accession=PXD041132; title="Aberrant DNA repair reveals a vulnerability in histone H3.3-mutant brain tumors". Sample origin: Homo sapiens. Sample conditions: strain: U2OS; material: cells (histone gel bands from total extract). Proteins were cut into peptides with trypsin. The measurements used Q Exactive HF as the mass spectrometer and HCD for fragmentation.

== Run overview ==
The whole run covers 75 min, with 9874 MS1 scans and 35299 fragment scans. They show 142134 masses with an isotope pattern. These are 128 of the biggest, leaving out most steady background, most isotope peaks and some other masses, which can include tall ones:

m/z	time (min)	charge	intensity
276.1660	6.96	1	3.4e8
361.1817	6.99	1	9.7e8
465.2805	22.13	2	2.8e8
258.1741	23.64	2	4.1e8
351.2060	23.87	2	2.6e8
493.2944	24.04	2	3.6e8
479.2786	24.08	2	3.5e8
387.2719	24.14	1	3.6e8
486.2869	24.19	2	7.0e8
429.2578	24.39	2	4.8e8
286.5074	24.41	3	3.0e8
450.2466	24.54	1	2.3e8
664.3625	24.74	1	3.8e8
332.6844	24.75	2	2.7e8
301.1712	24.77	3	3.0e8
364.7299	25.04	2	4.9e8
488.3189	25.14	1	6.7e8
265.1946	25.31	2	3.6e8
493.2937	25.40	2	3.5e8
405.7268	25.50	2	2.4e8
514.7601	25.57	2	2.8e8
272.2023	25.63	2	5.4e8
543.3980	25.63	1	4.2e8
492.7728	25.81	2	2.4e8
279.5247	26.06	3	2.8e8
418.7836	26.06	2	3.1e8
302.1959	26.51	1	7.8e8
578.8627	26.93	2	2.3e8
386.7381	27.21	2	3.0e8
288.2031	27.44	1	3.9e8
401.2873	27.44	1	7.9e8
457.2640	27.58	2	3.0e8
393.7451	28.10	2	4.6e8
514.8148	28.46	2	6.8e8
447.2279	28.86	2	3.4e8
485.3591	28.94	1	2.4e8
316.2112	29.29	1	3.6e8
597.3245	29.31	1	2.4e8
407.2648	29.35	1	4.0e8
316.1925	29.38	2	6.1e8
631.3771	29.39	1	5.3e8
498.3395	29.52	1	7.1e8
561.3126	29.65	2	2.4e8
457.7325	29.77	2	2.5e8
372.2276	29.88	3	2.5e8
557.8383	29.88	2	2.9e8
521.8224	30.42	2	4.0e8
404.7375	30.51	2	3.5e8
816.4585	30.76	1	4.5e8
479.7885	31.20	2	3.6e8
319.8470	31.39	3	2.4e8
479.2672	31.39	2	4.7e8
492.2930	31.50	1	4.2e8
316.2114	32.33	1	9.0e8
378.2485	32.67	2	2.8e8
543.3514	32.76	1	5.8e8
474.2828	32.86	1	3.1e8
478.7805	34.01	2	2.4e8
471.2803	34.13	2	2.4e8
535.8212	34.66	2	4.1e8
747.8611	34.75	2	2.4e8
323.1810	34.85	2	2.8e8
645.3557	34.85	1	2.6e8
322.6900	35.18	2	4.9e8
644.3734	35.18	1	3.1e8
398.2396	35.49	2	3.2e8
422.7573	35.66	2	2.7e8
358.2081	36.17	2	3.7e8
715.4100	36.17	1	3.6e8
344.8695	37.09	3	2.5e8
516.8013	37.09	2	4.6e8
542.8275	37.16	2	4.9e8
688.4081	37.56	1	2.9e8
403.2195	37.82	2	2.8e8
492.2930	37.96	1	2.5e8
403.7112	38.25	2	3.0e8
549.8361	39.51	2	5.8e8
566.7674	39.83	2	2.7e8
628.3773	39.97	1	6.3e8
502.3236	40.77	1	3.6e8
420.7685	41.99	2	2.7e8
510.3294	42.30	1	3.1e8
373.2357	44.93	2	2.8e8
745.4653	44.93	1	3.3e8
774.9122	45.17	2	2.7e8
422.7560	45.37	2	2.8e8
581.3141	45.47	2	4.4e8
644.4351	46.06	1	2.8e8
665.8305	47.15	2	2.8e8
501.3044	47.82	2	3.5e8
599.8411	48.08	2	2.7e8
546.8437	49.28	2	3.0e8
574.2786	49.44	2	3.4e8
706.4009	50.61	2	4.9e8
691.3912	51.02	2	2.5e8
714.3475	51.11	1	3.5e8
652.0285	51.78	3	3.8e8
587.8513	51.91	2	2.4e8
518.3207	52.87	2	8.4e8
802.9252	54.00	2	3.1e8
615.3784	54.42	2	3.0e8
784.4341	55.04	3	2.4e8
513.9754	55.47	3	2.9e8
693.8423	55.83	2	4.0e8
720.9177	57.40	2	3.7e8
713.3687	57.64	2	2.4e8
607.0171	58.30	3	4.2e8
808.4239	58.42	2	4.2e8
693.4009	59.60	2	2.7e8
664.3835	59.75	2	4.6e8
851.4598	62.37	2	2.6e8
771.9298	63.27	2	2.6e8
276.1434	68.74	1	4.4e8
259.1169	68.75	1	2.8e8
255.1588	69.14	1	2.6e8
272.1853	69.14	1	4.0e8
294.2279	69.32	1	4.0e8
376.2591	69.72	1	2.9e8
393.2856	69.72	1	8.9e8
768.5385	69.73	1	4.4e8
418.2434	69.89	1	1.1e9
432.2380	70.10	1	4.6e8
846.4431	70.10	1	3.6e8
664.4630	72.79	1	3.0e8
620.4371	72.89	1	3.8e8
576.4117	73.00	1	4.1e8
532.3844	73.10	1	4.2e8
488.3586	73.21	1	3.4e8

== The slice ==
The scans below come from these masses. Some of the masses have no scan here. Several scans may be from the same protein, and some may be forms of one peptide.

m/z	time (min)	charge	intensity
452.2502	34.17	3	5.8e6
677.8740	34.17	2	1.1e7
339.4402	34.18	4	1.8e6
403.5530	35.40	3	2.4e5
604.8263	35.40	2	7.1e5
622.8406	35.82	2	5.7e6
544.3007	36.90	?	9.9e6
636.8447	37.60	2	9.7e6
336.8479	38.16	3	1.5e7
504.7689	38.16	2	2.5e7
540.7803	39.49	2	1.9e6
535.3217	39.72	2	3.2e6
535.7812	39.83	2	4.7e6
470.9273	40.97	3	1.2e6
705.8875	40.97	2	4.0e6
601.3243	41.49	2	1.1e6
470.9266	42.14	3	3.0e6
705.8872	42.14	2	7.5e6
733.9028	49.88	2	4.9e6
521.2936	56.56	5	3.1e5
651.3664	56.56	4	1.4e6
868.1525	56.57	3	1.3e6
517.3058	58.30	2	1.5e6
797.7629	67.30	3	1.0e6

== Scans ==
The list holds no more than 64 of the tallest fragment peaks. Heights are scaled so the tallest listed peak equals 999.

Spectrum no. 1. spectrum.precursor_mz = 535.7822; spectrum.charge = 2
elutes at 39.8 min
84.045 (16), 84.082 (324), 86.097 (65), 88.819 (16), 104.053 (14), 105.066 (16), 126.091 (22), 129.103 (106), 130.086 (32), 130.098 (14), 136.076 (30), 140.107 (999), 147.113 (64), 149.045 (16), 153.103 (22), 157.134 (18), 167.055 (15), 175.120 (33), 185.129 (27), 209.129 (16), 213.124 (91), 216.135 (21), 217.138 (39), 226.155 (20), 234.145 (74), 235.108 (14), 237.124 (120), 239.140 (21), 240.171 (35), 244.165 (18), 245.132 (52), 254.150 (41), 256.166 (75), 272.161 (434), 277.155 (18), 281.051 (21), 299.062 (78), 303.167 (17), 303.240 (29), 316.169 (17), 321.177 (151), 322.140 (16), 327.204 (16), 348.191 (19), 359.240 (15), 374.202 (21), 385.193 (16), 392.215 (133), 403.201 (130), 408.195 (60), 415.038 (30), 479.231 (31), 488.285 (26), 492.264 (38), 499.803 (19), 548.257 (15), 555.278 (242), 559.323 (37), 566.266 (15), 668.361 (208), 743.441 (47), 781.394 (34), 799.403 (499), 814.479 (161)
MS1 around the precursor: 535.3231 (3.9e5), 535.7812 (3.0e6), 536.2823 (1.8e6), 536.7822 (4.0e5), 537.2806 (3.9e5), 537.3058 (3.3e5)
Annotated peaks: 84.082 is immonium K-NH3; 86.097 is immonium L/I; 104.053 is immonium M; 129.103 is y1-H2O; 130.086 is y1-NH3; 136.076 is immonium Y; 147.113 is y1; 216.135 is y2-H2O; 217.138 is MI-CO internal; 234.145 is y2; 235.108 is YA internal; 244.165 is a2; 245.132 is MI internal; 254.150 is b2-H2O; 272.161 is b2; 277.155 is IY internal; 303.167 is y3-H2O; 316.169 is K[+56.0262]M internal; 321.177 is y3; 322.140 is YAS internal; 348.191 is IYA internal; 374.202 is y4-H2O; 385.193 is b3-H2O; 392.215 is y4; 403.201 is b3; 408.195 is MIY internal; 479.231 is MIYA internal; 492.264 is y8²⁺; 555.278 is y5; 668.361 is y6; 781.394 is y7-H2O; 799.403 is y7
Peptide matches:
  SK[+56.0262]MIYASSK - 90%

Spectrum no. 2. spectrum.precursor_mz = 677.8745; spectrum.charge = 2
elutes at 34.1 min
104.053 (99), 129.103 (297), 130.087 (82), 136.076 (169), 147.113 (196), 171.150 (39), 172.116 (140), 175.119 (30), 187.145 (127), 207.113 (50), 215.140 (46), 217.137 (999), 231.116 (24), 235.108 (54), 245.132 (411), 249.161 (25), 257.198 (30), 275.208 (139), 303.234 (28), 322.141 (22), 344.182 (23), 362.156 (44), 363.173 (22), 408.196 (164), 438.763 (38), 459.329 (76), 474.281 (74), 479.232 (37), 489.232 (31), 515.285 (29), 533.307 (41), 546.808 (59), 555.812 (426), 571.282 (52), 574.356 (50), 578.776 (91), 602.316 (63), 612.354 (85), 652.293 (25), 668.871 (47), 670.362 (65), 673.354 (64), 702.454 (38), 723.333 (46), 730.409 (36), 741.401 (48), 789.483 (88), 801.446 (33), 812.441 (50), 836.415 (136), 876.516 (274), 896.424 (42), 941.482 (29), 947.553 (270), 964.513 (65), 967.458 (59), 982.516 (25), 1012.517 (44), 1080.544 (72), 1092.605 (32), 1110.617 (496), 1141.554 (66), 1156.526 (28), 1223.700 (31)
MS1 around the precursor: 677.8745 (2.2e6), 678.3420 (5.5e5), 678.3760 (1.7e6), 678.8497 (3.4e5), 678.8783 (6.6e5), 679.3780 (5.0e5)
Annotated peaks: 104.053 is immonium M; 129.103 is y1-H2O; 130.087 is y1-NH3; 136.076 is immonium Y; 147.113 is y1; 207.113 is YA-CO internal; 217.137 is a2; 235.108 is YA internal; 245.132 is b2; 257.198 is y2-H2O; 275.208 is y2; 322.141 is YAS internal; 408.196 is b3; 438.763 is y8²⁺; 459.329 is y4; 474.281 is y9²⁺; 479.232 is b4; 546.808 is y10-H2O²⁺; 555.812 is y10²⁺; 574.356 is y5; 612.354 is y11²⁺; 668.871 is precursor-H2O²⁺; 702.454 is y6; 789.483 is y7; 876.516 is y8; 896.424 is b8; 947.553 is y9; 967.458 is b9; 1080.544 is b10; 1092.605 is y10-H2O; 1110.617 is y10; 1223.700 is y11
Peptide matches:
  MIYASSKDAIKK - 99%

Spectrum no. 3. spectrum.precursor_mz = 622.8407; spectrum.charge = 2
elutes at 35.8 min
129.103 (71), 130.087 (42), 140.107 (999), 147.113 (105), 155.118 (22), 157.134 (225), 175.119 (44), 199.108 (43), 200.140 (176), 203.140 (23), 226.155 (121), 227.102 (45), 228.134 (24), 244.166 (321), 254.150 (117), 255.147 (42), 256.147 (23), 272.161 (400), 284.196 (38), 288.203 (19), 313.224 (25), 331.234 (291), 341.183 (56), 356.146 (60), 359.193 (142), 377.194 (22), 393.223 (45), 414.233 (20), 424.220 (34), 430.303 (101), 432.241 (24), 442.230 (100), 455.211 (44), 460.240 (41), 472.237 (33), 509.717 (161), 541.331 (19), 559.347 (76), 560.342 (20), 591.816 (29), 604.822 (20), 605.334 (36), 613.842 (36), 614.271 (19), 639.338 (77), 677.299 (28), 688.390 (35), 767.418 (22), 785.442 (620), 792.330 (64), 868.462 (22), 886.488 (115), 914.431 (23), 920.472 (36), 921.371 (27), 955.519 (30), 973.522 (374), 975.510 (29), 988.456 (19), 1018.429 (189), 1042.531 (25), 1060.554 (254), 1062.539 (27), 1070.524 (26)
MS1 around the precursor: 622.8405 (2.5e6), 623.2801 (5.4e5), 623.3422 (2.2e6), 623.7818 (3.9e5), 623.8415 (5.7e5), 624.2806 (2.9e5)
Annotated peaks: 129.103 is y1-H2O; 130.087 is y1-NH3; 147.113 is y1; 157.134 is a1; 199.108 is TP internal; 227.102 is PE internal; 244.166 is a2; 254.150 is b2-H2O; 272.161 is b2; 284.196 is VK[+56.0262] internal; 313.224 is y2-H2O; 331.234 is y2; 341.183 is b3-H2O; 356.146 is PEE internal; 359.193 is b3; 393.223 is y6²⁺; 430.303 is y3; 442.230 is b4-H2O; 455.211 is PEEV internal; 460.240 is b4; 541.331 is y4-H2O; 559.347 is y4; 613.842 is precursor-H2O²⁺; 639.338 is PEEVK[+56.0262] internal; 688.390 is y5; 785.442 is y6; 886.488 is y7; 955.519 is y8-H2O; 973.522 is y8; 1060.554 is y9
Peptide matches:
  K[+56.0262]SSTPEEVK[+56.0262]K - 90%

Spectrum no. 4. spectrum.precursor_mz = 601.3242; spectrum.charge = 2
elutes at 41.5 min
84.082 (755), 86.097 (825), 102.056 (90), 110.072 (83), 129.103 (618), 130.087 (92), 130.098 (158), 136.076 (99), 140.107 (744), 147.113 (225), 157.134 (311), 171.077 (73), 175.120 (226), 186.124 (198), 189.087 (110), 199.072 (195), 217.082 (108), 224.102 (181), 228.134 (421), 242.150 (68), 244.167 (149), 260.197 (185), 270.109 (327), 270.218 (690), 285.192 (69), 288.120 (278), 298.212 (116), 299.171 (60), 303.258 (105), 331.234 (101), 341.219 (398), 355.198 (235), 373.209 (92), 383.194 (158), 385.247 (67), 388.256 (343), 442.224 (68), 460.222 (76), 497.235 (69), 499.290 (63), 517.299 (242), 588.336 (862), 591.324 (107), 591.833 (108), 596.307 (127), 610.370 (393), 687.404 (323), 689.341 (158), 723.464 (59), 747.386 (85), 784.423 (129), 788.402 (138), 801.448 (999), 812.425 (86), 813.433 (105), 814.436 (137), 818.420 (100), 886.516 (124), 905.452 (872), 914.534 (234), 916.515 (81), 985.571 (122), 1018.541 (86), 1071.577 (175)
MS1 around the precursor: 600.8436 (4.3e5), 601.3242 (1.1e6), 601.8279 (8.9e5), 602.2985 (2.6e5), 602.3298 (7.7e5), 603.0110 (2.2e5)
Annotated peaks: 84.082 is immonium K-NH3; 86.097 is immonium L/I; 102.056 is a1; 129.103 is y1-H2O; 130.087 is y1-NH3; 147.113 is y1; 189.087 is a2; 199.072 is b2-H2O; 217.082 is b2; 270.109 is b3-H2O; 288.120 is b3; 299.171 is AIN internal; 331.234 is y2; 383.194 is b4-H2O; 388.256 is y3; 497.235 is b5-H2O; 499.290 is y4-H2O; 517.299 is y4; 588.336 is y5; 596.307 is b6-H2O; 687.404 is y6; 784.423 is y7-NH3; 801.448 is y7; 914.534 is y8; 985.571 is y9
Peptide matches:
  ESAINVAEGK[+56.0262]K - 90%

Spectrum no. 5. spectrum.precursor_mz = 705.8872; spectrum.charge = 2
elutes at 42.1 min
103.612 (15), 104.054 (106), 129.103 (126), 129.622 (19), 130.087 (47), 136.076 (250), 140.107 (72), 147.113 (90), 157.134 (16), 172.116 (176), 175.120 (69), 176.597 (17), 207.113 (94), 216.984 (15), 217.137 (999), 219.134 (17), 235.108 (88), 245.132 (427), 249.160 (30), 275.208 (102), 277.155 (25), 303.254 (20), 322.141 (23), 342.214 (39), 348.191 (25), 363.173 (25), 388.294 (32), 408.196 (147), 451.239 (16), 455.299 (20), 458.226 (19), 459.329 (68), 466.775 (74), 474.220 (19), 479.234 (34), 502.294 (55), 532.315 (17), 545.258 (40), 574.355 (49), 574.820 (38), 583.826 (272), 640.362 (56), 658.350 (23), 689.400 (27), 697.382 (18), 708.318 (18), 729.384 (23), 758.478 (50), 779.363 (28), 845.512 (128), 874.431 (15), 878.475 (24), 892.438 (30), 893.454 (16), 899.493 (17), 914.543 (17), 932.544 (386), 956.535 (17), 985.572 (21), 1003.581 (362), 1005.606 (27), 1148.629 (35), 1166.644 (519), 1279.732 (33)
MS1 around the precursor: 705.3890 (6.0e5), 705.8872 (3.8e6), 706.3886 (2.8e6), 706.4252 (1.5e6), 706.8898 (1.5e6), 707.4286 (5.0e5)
Against scan 2, this peptide measures about 56.03 Da heavier. Recurring here: that scan's b2, b3, b4, y1, y2, y4 and y5. Moved by the same mass, divided by the ion's charge: scan 2's y6 to 758.478, y7 to 845.512, y8 to 932.544, y8²⁺ to 466.775, y9 to 1003.581.
Annotated peaks: 104.054 is immonium M; 129.103 is y1-H2O; 130.087 is y1-NH3; 136.076 is immonium Y; 147.113 is y1; 207.113 is YA-CO internal; 217.137 is a2; 235.108 is YA internal; 245.132 is b2; 249.160 is IY-CO internal; 275.208 is y2; 277.155 is IY internal; 322.141 is YAS internal; 348.191 is IYA internal; 388.294 is y3; 408.196 is b3; 451.239 is a4; 458.226 is SK[+56.0262]DA internal; 459.329 is y4; 466.775 is y8²⁺; 474.220 is SSK[+56.0262]D internal; 479.234 is b4; 502.294 is y9²⁺; 574.355 is y5; 574.820 is y10-H2O²⁺; 583.826 is y10²⁺; 640.362 is y11²⁺; 758.478 is y6; 845.512 is y7; 932.544 is y8; 985.572 is y9-H2O; 1003.581 is y9; 1148.629 is y10-H2O; 1166.644 is y10; 1279.732 is y11
Peptide matches:
  MIYASSK[+56.0262]DAIKK - 90%

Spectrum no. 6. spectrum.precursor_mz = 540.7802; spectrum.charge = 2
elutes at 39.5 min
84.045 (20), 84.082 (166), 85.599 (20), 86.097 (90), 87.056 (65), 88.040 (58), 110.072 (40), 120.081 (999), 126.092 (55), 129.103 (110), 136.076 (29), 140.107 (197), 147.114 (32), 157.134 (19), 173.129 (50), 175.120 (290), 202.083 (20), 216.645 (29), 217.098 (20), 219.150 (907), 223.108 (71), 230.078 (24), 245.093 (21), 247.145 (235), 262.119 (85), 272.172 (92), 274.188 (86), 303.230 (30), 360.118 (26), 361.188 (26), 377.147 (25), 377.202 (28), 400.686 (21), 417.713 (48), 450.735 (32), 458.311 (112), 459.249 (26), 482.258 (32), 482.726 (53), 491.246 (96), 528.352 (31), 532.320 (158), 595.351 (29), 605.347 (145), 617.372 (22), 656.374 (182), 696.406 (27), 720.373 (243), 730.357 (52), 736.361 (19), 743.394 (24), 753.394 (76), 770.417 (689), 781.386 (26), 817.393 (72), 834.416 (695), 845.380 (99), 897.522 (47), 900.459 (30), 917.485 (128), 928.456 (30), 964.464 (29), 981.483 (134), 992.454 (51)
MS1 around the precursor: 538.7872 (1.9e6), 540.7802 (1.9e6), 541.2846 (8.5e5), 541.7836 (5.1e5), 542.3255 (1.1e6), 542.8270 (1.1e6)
Annotated peaks: 87.056 is immonium N; 88.040 is immonium D; 120.081 is immonium F; 175.120 is y1; 202.083 is ND-CO internal; 219.150 is a2; 230.078 is ND internal; 247.145 is b2; 262.119 is FN internal; 274.188 is y2; 361.188 is b3; 377.147 is FND internal; 417.713 is y6²⁺; 458.311 is y3; 459.249 is y7-CH4SO²⁺; 491.246 is y7²⁺; 605.347 is y4; 656.374 is y5-CH4SO; 720.373 is y5; 770.417 is y6-CH4SO; 817.393 is y6-NH3; 834.416 is y6; 917.485 is y7-CH4SO; 964.464 is y7-NH3; 981.483 is y7
Peptide matches:
  VFNDM[+15.9949]K[+56.0262]VR - 90%

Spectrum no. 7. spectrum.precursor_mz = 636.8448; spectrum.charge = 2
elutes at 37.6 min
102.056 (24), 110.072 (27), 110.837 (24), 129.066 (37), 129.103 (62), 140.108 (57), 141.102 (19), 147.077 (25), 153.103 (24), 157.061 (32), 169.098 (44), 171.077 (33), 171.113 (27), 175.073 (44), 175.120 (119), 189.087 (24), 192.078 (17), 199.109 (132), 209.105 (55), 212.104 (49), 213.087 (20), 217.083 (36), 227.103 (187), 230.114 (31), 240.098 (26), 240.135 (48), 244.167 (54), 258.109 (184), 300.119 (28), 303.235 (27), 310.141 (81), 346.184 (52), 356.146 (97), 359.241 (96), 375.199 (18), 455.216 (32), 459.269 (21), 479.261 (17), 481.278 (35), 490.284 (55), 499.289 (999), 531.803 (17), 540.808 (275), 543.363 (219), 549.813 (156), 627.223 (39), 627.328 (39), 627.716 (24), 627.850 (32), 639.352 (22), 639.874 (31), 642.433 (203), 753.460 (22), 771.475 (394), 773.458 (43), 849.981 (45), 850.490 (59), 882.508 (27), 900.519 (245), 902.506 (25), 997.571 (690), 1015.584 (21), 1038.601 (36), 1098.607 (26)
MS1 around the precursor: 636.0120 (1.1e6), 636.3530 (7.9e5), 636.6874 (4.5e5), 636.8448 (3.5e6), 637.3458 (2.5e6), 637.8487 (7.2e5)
Annotated peaks: 102.056 is immonium E; 147.077 is a2; 157.061 is b2-H2O; 171.077 is ST-H2O internal; 171.113 is TP-CO internal; 175.073 is b2; 175.120 is y1; 189.087 is ST internal; 199.109 is TP internal; 227.103 is PE internal; 258.109 is b3-H2O; 356.146 is PEE internal; 359.241 is y2; 455.216 is PEEV internal; 490.284 is y7-H2O²⁺; 499.289 is y7²⁺; 540.808 is y8-H2O²⁺; 543.363 is y3; 549.813 is y8²⁺; 642.433 is y4; 753.460 is y5-H2O; 771.475 is y5; 882.508 is y6-H2O; 900.519 is y6; 997.571 is y7
Peptide matches:
  SSTPEEVK[+56.0262]K[+56.0262]R - 90%

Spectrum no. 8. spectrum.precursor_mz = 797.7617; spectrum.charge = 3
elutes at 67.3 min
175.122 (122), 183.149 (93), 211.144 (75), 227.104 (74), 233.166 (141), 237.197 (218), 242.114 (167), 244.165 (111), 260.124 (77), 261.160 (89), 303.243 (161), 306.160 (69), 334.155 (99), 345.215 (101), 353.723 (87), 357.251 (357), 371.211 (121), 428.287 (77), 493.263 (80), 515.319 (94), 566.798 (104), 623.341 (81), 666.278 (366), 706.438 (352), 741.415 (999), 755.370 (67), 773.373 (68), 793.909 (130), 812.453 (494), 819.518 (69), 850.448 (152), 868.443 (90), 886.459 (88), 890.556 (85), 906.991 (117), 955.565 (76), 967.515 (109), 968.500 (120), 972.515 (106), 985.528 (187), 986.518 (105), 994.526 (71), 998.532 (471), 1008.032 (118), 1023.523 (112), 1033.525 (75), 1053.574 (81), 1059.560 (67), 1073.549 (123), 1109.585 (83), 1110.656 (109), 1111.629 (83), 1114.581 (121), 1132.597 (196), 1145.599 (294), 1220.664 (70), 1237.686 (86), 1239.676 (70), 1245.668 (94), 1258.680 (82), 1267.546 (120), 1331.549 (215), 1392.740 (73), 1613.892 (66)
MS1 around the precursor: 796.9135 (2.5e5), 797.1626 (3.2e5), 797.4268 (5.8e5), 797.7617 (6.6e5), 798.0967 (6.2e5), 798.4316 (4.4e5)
Annotated peaks: 183.149 is PL-CO internal; 211.144 is PL internal; 227.104 is PE internal; 233.166 is FI-CO internal; 261.160 is FI internal; 306.160 is FW-CO internal; 334.155 is FW internal; 357.251 is y3; 371.211 is y7²⁺; 428.287 is y4; 493.263 is b8²⁺; 515.319 is y5; 566.798 is b9²⁺; 623.341 is b10²⁺; 741.415 is y7; 773.373 is b6; 812.453 is y8; 868.443 is b7-H2O; 886.459 is b7; 967.515 is b8-H2O; 968.500 is b8-NH3; 985.528 is b8; 998.532 is y9; 1114.581 is b9-H2O; 1132.597 is b9; 1145.599 is y10; 1245.668 is b10; 1258.680 is y11; 1392.740 is b11
Peptide matches:
  ESKK[+56.0262]EDLVFIFWAPESAPLK picked at isotope +1 - 40%
  ESK[+56.0262]KEDLVFIFWAPESAPLK picked at isotope +1 - 35%
  something else - 25%

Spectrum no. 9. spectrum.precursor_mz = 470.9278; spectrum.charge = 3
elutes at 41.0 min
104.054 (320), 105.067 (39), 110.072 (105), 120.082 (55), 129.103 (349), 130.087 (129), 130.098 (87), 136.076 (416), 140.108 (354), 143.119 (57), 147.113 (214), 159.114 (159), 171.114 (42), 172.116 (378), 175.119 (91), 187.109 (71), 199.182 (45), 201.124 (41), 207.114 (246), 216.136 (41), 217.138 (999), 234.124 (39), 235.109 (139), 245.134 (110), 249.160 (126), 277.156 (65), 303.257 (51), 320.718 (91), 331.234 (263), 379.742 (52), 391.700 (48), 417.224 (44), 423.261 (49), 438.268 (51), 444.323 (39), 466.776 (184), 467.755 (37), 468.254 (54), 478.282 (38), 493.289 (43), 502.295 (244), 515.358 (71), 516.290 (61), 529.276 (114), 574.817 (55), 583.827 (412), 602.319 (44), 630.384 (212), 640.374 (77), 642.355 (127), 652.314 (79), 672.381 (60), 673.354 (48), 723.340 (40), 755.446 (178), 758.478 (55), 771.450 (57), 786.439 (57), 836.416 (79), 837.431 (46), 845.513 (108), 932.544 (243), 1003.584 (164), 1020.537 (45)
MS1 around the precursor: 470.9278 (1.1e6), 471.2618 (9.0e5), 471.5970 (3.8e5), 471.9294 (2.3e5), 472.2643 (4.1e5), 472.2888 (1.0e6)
Same neutral mass as scan 5, in a different charge state. A modification may sit on another residue here, which would move the fragments between the two sites. Recurring here: that scan's y6, y7, y8, y8²⁺, y9, y9²⁺, y10²⁺ and y11²⁺.
Annotated peaks: 104.054 is immonium M; 129.103 is y1-H2O; 130.087 is y1-NH3; 136.076 is immonium Y; 147.113 is y1; 207.114 is YA-CO internal; 216.136 is SK internal; 217.138 is a2; 235.109 is YA internal; 245.134 is b2; 249.160 is IY-CO internal; 277.156 is IY internal; 331.234 is y2; 379.742 is y6²⁺; 423.261 is y7²⁺; 444.323 is y3; 466.776 is y8²⁺; 493.289 is y9-H2O²⁺; 502.295 is y9²⁺; 515.358 is y4; 574.817 is y10-H2O²⁺; 583.827 is y10²⁺; 630.384 is y5; 640.374 is y11²⁺; 758.478 is y6; 845.513 is y7; 932.544 is y8; 1003.584 is y9
Peptide matches:
  MIYASSKDAIK[+56.0262]K - 90%

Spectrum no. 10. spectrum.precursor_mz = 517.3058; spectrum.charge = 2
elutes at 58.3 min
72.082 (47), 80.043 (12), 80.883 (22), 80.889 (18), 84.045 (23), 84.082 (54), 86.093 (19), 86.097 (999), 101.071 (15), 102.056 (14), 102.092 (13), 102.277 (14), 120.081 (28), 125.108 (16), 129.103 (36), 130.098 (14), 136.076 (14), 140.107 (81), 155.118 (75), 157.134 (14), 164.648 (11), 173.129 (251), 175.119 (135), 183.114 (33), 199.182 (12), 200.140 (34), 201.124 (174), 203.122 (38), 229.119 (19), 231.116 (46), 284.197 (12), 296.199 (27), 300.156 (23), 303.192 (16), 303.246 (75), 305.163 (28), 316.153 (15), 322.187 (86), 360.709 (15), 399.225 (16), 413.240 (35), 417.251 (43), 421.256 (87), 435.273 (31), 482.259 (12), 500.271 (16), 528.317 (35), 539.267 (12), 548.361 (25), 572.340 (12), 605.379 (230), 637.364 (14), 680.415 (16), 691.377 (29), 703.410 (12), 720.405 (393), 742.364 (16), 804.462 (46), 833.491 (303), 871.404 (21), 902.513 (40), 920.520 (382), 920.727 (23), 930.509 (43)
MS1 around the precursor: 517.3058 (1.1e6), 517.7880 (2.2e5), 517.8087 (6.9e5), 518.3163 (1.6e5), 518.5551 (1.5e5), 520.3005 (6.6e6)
Annotated peaks: 72.082 is immonium V; 86.097 is immonium L/I; 120.081 is immonium F; 173.129 is a2; 175.119 is y1; 183.114 is b2-H2O; 201.124 is b2; 229.119 is LD internal; 284.197 is K[+56.0262]V internal; 296.199 is b3-H2O; 300.156 is DK[+56.0262] internal; 303.192 is y4²⁺; 305.163 is y2-NH3; 316.153 is SLD internal; 322.187 is y2; 360.709 is y5²⁺; 399.225 is DK[+56.0262]V internal; 413.240 is LDK[+56.0262] internal; 417.251 is y6²⁺; 421.256 is y3; 500.271 is SLDK[+56.0262] internal; 605.379 is y4; 720.405 is y5; 833.491 is y6; 902.513 is y7-H2O; 920.520 is y7
Peptide matches:
  LSLDK[+56.0262]VFR - 90%

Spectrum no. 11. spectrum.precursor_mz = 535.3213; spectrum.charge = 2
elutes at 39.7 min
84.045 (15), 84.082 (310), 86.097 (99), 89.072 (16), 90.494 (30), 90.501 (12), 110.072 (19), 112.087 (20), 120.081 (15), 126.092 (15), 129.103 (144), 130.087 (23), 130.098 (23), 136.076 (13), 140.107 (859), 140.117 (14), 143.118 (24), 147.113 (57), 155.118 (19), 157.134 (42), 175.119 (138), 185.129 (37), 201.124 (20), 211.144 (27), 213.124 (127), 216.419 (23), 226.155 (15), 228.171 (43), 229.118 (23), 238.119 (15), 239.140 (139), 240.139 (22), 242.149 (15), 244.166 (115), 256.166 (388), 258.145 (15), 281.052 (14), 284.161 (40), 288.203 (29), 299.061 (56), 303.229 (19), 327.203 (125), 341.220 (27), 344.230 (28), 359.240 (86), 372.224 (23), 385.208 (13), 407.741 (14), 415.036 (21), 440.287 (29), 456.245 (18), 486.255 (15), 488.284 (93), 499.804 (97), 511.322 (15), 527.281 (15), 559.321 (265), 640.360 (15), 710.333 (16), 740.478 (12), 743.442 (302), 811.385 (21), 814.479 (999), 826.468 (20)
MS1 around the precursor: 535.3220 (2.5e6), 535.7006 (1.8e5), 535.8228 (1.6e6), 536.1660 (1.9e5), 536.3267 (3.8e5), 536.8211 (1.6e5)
Annotated peaks: 84.045 is immonium E-H2O; 86.097 is immonium L/I; 112.087 is immonium R-NH3; 157.134 is AI-CO internal; 175.119 is y1; 185.129 is AI internal; 228.171 is a2; 239.140 is b2-NH3; 256.166 is b2; 288.203 is y2; 327.203 is b3; 359.240 is y3; 372.224 is y6²⁺; 385.208 is K[+56.0262]AE internal; 407.741 is y7²⁺; 440.287 is K[+56.0262]AK[+56.0262] internal; 456.245 is AK[+56.0262]AE internal; 488.284 is y4; 499.804 is y8²⁺; 511.322 is b4; 559.321 is y5; 743.442 is y6; 814.479 is y7
Peptide matches:
  AK[+56.0262]AK[+56.0262]AEAIR - 90%

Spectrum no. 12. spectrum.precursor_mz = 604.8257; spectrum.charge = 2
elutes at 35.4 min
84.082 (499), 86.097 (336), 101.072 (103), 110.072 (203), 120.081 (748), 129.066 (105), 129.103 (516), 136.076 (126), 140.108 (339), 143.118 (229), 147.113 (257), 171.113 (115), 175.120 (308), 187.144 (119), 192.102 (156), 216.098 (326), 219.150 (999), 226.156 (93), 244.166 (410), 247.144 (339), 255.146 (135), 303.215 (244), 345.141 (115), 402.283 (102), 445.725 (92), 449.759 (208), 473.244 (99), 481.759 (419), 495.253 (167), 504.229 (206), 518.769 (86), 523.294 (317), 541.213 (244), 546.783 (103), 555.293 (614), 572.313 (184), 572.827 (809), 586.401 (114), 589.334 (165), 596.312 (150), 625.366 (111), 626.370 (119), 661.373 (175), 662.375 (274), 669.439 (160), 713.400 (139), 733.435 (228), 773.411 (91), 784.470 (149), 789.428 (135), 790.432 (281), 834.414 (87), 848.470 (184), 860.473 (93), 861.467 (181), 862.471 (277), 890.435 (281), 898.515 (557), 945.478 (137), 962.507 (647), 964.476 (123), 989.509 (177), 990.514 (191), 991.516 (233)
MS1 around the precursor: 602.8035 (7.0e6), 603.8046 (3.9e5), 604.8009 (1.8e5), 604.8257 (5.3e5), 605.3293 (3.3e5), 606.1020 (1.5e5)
Relative to scan 6, the neutral mass is about 128.09 Da heavier. Shared peaks include that scan's b2. Shifted by that mass: that scan's y1 to 303.215 (y2 here), y2 to 402.283 (y3 here), y3 to 586.401 (y4 here), y4 to 733.435 (y5 here), y5 to 848.470 (y6 here).
Annotated peaks: 84.082 is immonium K-NH3; 120.081 is immonium F; 129.103 is y1-H2O; 147.113 is y1; 219.150 is a2; 247.144 is b2; 303.215 is y2; 402.283 is y3; 449.759 is y7-CH4SO²⁺; 473.244 is y7-NH3²⁺; 481.759 is y7²⁺; 523.294 is y8-CH4SO²⁺; 546.783 is y8-NH3²⁺; 555.293 is y8²⁺; 572.827 is precursor-CH4SO²⁺; 586.401 is y4; 596.312 is precursor-NH3²⁺; 669.439 is y5-CH4SO; 733.435 is y5; 784.470 is y6-CH4SO; 848.470 is y6; 898.515 is y7-CH4SO; 945.478 is y7-NH3; 962.507 is y7
Peptide matches:
  VFNDM[+15.9949]K[+56.0262]VRK - 90%

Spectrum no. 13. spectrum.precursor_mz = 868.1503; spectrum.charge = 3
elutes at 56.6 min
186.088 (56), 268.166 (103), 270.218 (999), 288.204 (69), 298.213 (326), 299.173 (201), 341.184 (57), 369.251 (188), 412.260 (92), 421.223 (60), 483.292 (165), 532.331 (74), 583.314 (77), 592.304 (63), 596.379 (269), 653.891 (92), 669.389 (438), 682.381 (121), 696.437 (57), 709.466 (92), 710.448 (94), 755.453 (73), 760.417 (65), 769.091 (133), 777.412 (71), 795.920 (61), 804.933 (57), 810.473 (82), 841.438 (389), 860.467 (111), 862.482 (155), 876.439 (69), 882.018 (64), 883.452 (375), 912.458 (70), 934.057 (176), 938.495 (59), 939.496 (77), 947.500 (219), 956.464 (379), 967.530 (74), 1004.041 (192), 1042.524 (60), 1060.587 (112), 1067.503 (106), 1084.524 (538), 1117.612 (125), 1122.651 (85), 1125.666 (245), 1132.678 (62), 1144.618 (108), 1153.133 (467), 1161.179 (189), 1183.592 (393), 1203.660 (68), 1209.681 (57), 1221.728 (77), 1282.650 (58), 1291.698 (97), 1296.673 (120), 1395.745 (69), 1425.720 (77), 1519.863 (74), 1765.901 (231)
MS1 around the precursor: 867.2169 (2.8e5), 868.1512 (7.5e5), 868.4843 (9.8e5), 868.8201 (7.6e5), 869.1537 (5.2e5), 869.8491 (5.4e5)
Annotated peaks: 186.088 is AN internal; 270.218 is a2; 288.204 is y2; 298.213 is b2; 299.173 is IAN internal; 341.184 is KPD internal; 369.251 is b3; 412.260 is IANL internal; 421.223 is y7²⁺; 483.292 is b4; 532.331 is y4; 583.314 is PDKEI internal; 592.304 is y10²⁺; 596.379 is b5; 653.891 is b11²⁺; 669.389 is y5; 682.381 is PDKEIV internal; 709.466 is b6; 769.091 is y20³⁺; 777.412 is y13²⁺; 841.438 is y7; 862.482 is precursor-NH3³⁺; 883.452 is y15²⁺; 938.495 is y16-H2O²⁺; 947.500 is y16²⁺; 956.464 is y8; 967.530 is b17²⁺; 1004.041 is y17²⁺; 1060.587 is y18²⁺; 1067.503 is y9-NH3; 1084.524 is y9; 1117.612 is y19²⁺; 1144.618 is y20-NH3²⁺; 1153.133 is y20²⁺; 1183.592 is y10; 1296.673 is y11; 1425.720 is y12; 1765.901 is y15
Peptide matches:
  K[+56.0262]IANLLKPDKEIVQDGDHMIIR - 85%
  something else - 15%

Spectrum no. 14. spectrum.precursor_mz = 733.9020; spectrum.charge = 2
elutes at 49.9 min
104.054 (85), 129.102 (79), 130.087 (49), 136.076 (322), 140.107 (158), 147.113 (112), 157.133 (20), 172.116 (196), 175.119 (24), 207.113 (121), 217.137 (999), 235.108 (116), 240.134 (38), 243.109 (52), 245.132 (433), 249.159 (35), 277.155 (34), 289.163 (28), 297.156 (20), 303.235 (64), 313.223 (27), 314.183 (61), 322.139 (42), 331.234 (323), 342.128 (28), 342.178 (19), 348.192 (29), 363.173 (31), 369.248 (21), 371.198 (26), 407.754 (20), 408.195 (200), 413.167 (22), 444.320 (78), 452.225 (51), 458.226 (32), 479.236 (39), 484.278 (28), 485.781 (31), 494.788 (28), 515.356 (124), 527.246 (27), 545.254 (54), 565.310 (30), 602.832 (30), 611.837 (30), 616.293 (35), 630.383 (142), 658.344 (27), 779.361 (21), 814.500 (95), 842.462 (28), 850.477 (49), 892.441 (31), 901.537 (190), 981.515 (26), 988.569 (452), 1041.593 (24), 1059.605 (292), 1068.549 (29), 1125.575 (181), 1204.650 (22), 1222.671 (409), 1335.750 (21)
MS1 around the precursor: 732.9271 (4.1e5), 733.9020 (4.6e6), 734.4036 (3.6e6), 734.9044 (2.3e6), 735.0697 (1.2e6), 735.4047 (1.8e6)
Relative to scan 9, the neutral mass is about 56.03 Da heavier. Recurring here: scan 9's b2, y1, y2, y3, y4 and y5. Shifted by that mass, divided by the ion's charge: that scan's y6 to 814.500, y6²⁺ to 407.754, y7 to 901.537, y8 to 988.569, y8²⁺ to 494.788.
Annotated peaks: 104.054 is immonium M; 129.102 is y1-H2O; 130.087 is y1-NH3; 136.076 is immonium Y; 147.113 is y1; 207.113 is YA-CO internal; 217.137 is a2; 235.108 is YA internal; 245.132 is b2; 249.159 is IY-CO internal; 277.155 is IY internal; 313.223 is y2-H2O; 322.139 is YAS internal; 331.234 is y2; 348.192 is IYA internal; 369.248 is AIK[+56.0262] internal; 407.754 is y6²⁺; 408.195 is b3; 444.320 is y3; 458.226 is SK[+56.0262]DA internal; 479.236 is b4; 484.278 is K[+56.0262]DAI internal; 485.781 is y8-H2O²⁺; 494.788 is y8²⁺; 515.356 is y4; 602.832 is y10-H2O²⁺; 611.837 is y10²⁺; 630.383 is y5; 814.500 is y6; 901.537 is y7; 988.569 is y8; 1041.593 is y9-H2O; 1059.605 is y9; 1204.650 is y10-H2O; 1222.671 is y10; 1335.750 is y11
Peptide matches:
  MIYASSK[+56.0262]DAIK[+56.0262]K - 90%

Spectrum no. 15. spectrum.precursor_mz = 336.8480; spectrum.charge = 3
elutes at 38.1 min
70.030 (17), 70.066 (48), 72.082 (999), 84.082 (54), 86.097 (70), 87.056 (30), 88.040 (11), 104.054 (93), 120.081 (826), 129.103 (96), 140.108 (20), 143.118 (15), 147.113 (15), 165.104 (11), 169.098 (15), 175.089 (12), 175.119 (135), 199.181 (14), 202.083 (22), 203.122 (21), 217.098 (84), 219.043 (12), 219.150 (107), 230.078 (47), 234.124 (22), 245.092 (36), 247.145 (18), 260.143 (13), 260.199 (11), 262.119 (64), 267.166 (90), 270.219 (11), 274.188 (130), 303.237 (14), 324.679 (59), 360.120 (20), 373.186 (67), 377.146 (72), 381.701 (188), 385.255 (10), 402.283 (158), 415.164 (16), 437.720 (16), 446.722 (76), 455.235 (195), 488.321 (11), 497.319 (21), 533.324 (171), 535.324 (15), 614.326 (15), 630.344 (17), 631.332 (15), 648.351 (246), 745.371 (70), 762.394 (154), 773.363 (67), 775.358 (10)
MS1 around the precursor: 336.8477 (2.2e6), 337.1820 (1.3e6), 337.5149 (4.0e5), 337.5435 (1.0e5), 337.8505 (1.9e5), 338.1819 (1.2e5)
Against scan 6, the neutral mass is about 72.02 Da lighter. The peaks in common include that scan's b2, y1 and y2. Shifted by that mass, divided by the ion's charge: scan 6's y4 to 533.324, y5 to 648.351, y6 to 762.394, y6²⁺ to 381.701, y7²⁺ to 455.235.
Annotated peaks: 72.082 is immonium V; 84.082 is immonium K-NH3; 87.056 is immonium N; 88.040 is immonium D; 104.054 is immonium M; 120.081 is immonium F; 175.119 is y1; 202.083 is ND-CO internal; 219.150 is a2; 230.078 is ND internal; 234.124 is FN-CO internal; 247.145 is b2; 260.143 is MK internal; 262.119 is FN internal; 267.166 is y4²⁺; 274.188 is y2; 324.679 is y5²⁺; 373.186 is y6-NH3²⁺; 377.146 is FND internal; 381.701 is y6²⁺; 385.255 is y3-NH3; 402.283 is y3; 446.722 is y7-NH3²⁺; 455.235 is y7²⁺; 533.324 is y4; 630.344 is y5-H2O; 648.351 is y5; 745.371 is y6-NH3; 762.394 is y6
Peptide matches:
  VFNDMKVR - 99%

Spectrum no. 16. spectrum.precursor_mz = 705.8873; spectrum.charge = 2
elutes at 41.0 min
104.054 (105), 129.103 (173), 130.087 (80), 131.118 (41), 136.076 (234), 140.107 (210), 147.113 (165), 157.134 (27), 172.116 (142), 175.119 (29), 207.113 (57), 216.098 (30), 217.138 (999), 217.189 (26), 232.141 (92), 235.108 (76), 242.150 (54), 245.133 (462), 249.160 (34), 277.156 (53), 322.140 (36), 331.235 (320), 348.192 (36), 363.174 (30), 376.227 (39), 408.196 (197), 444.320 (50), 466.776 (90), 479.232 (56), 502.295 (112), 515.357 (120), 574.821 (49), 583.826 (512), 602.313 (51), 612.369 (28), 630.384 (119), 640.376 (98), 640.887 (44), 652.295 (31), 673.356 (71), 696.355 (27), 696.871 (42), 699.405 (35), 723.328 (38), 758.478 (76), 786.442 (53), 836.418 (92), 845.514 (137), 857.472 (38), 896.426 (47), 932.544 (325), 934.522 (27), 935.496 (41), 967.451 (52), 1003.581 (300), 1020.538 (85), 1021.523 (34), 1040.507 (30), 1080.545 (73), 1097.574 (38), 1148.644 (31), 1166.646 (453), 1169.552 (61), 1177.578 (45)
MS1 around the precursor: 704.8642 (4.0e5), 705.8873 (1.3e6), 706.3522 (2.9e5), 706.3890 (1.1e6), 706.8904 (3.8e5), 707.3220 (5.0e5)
The same precursor as scan 5. A modification may sit on another residue here, which would move the fragments between the two sites. Shared peaks include that scan's y6, y7, y8, y8²⁺, y9, y9²⁺, y10 and y10²⁺.
Annotated peaks: 104.054 is immonium M; 129.103 is y1-H2O; 130.087 is y1-NH3; 136.076 is immonium Y; 147.113 is y1; 207.113 is YA-CO internal; 217.138 is a2; 235.108 is YA internal; 245.133 is b2; 249.160 is IY-CO internal; 277.156 is IY internal; 322.140 is YAS internal; 331.235 is y2; 348.192 is IYA internal; 408.196 is b3; 444.320 is y3; 466.776 is y8²⁺; 479.232 is b4; 502.295 is y9²⁺; 515.357 is y4; 574.821 is y10-H2O²⁺; 583.826 is y10²⁺; 612.369 is y5-H2O; 630.384 is y5; 758.478 is y6; 845.514 is y7; 896.426 is b8; 932.544 is y8; 967.451 is b9; 1003.581 is y9; 1080.545 is b10; 1148.644 is y10-H2O; 1166.646 is y10
Peptide matches:
  MIYASSKDAIK[+56.0262]K - 90%

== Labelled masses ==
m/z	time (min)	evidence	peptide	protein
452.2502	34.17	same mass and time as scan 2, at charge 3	MIYASSKDAIKK	CFL1 (or a close relative)
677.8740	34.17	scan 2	MIYASSKDAIKK	CFL1 (or a close relative)
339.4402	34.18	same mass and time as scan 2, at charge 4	MIYASSKDAIKK	CFL1 (or a close relative)
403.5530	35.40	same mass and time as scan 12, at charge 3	VFNDM[+15.9949]K[+56.0262]VRK	CFL1 (or a close relative)
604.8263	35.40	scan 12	VFNDM[+15.9949]K[+56.0262]VRK	CFL1 (or a close relative)
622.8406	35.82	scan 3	K[+56.0262]SSTPEEVK[+56.0262]K	CFL1
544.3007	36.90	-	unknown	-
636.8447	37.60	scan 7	SSTPEEVK[+56.0262]K[+56.0262]R	CFL1
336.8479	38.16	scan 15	VFNDMKVR	CFL1 (or a close relative)
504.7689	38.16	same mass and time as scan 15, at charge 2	VFNDMKVR	CFL1 (or a close relative)
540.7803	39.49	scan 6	VFNDM[+15.9949]K[+56.0262]VR	CFL1 (or a close relative)
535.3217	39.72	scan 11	AK[+56.0262]AK[+56.0262]AEAIR	STOML2
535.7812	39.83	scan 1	SK[+56.0262]MIYASSK	CFL1 (or a close relative)
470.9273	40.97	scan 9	MIYASSKDAIK[+56.0262]K	CFL1 (or a close relative)
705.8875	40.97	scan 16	MIYASSKDAIK[+56.0262]K	CFL1 (or a close relative)
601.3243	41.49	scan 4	ESAINVAEGK[+56.0262]K	STOML2
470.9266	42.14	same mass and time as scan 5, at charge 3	MIYASSK[+56.0262]DAIKK	CFL1 (or a close relative)
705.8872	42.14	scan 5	MIYASSK[+56.0262]DAIKK	CFL1 (or a close relative)
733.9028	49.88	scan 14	MIYASSK[+56.0262]DAIK[+56.0262]K	CFL1 (or a close relative)
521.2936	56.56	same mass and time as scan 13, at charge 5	K[+56.0262]IANLLKPDKEIVQDGDHMIIR	RBP1
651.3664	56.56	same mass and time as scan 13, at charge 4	K[+56.0262]IANLLKPDKEIVQDGDHMIIR	RBP1
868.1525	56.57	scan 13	K[+56.0262]IANLLKPDKEIVQDGDHMIIR	RBP1
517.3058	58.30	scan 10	LSLDK[+56.0262]VFR	STOML2
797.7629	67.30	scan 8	ESKK[+56.0262]EDLVFIFWAPESAPLK picked at isotope +1 (only a guess)	CFL1 (or a close relative), if the peptide is right

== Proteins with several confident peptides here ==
- Scans 1, 2, 3, 5, 6, 7, 9, 12, 14, 15 and 16: 6 peptides of Cofilin-1 (CFL1, P23528). These scans cover residues 14-32 and 113-126 of its 166 residues. 4 of the peptides could also come from a close relative. Scan 8 may belong here too.
- Scans 4, 10 and 11: 3 peptides of Stomatin-like protein 2, mitochondrial (STOML2, Q9UJZ1). These scans cover residues 141-148, 212-222 and 251-259 of its 356 residues.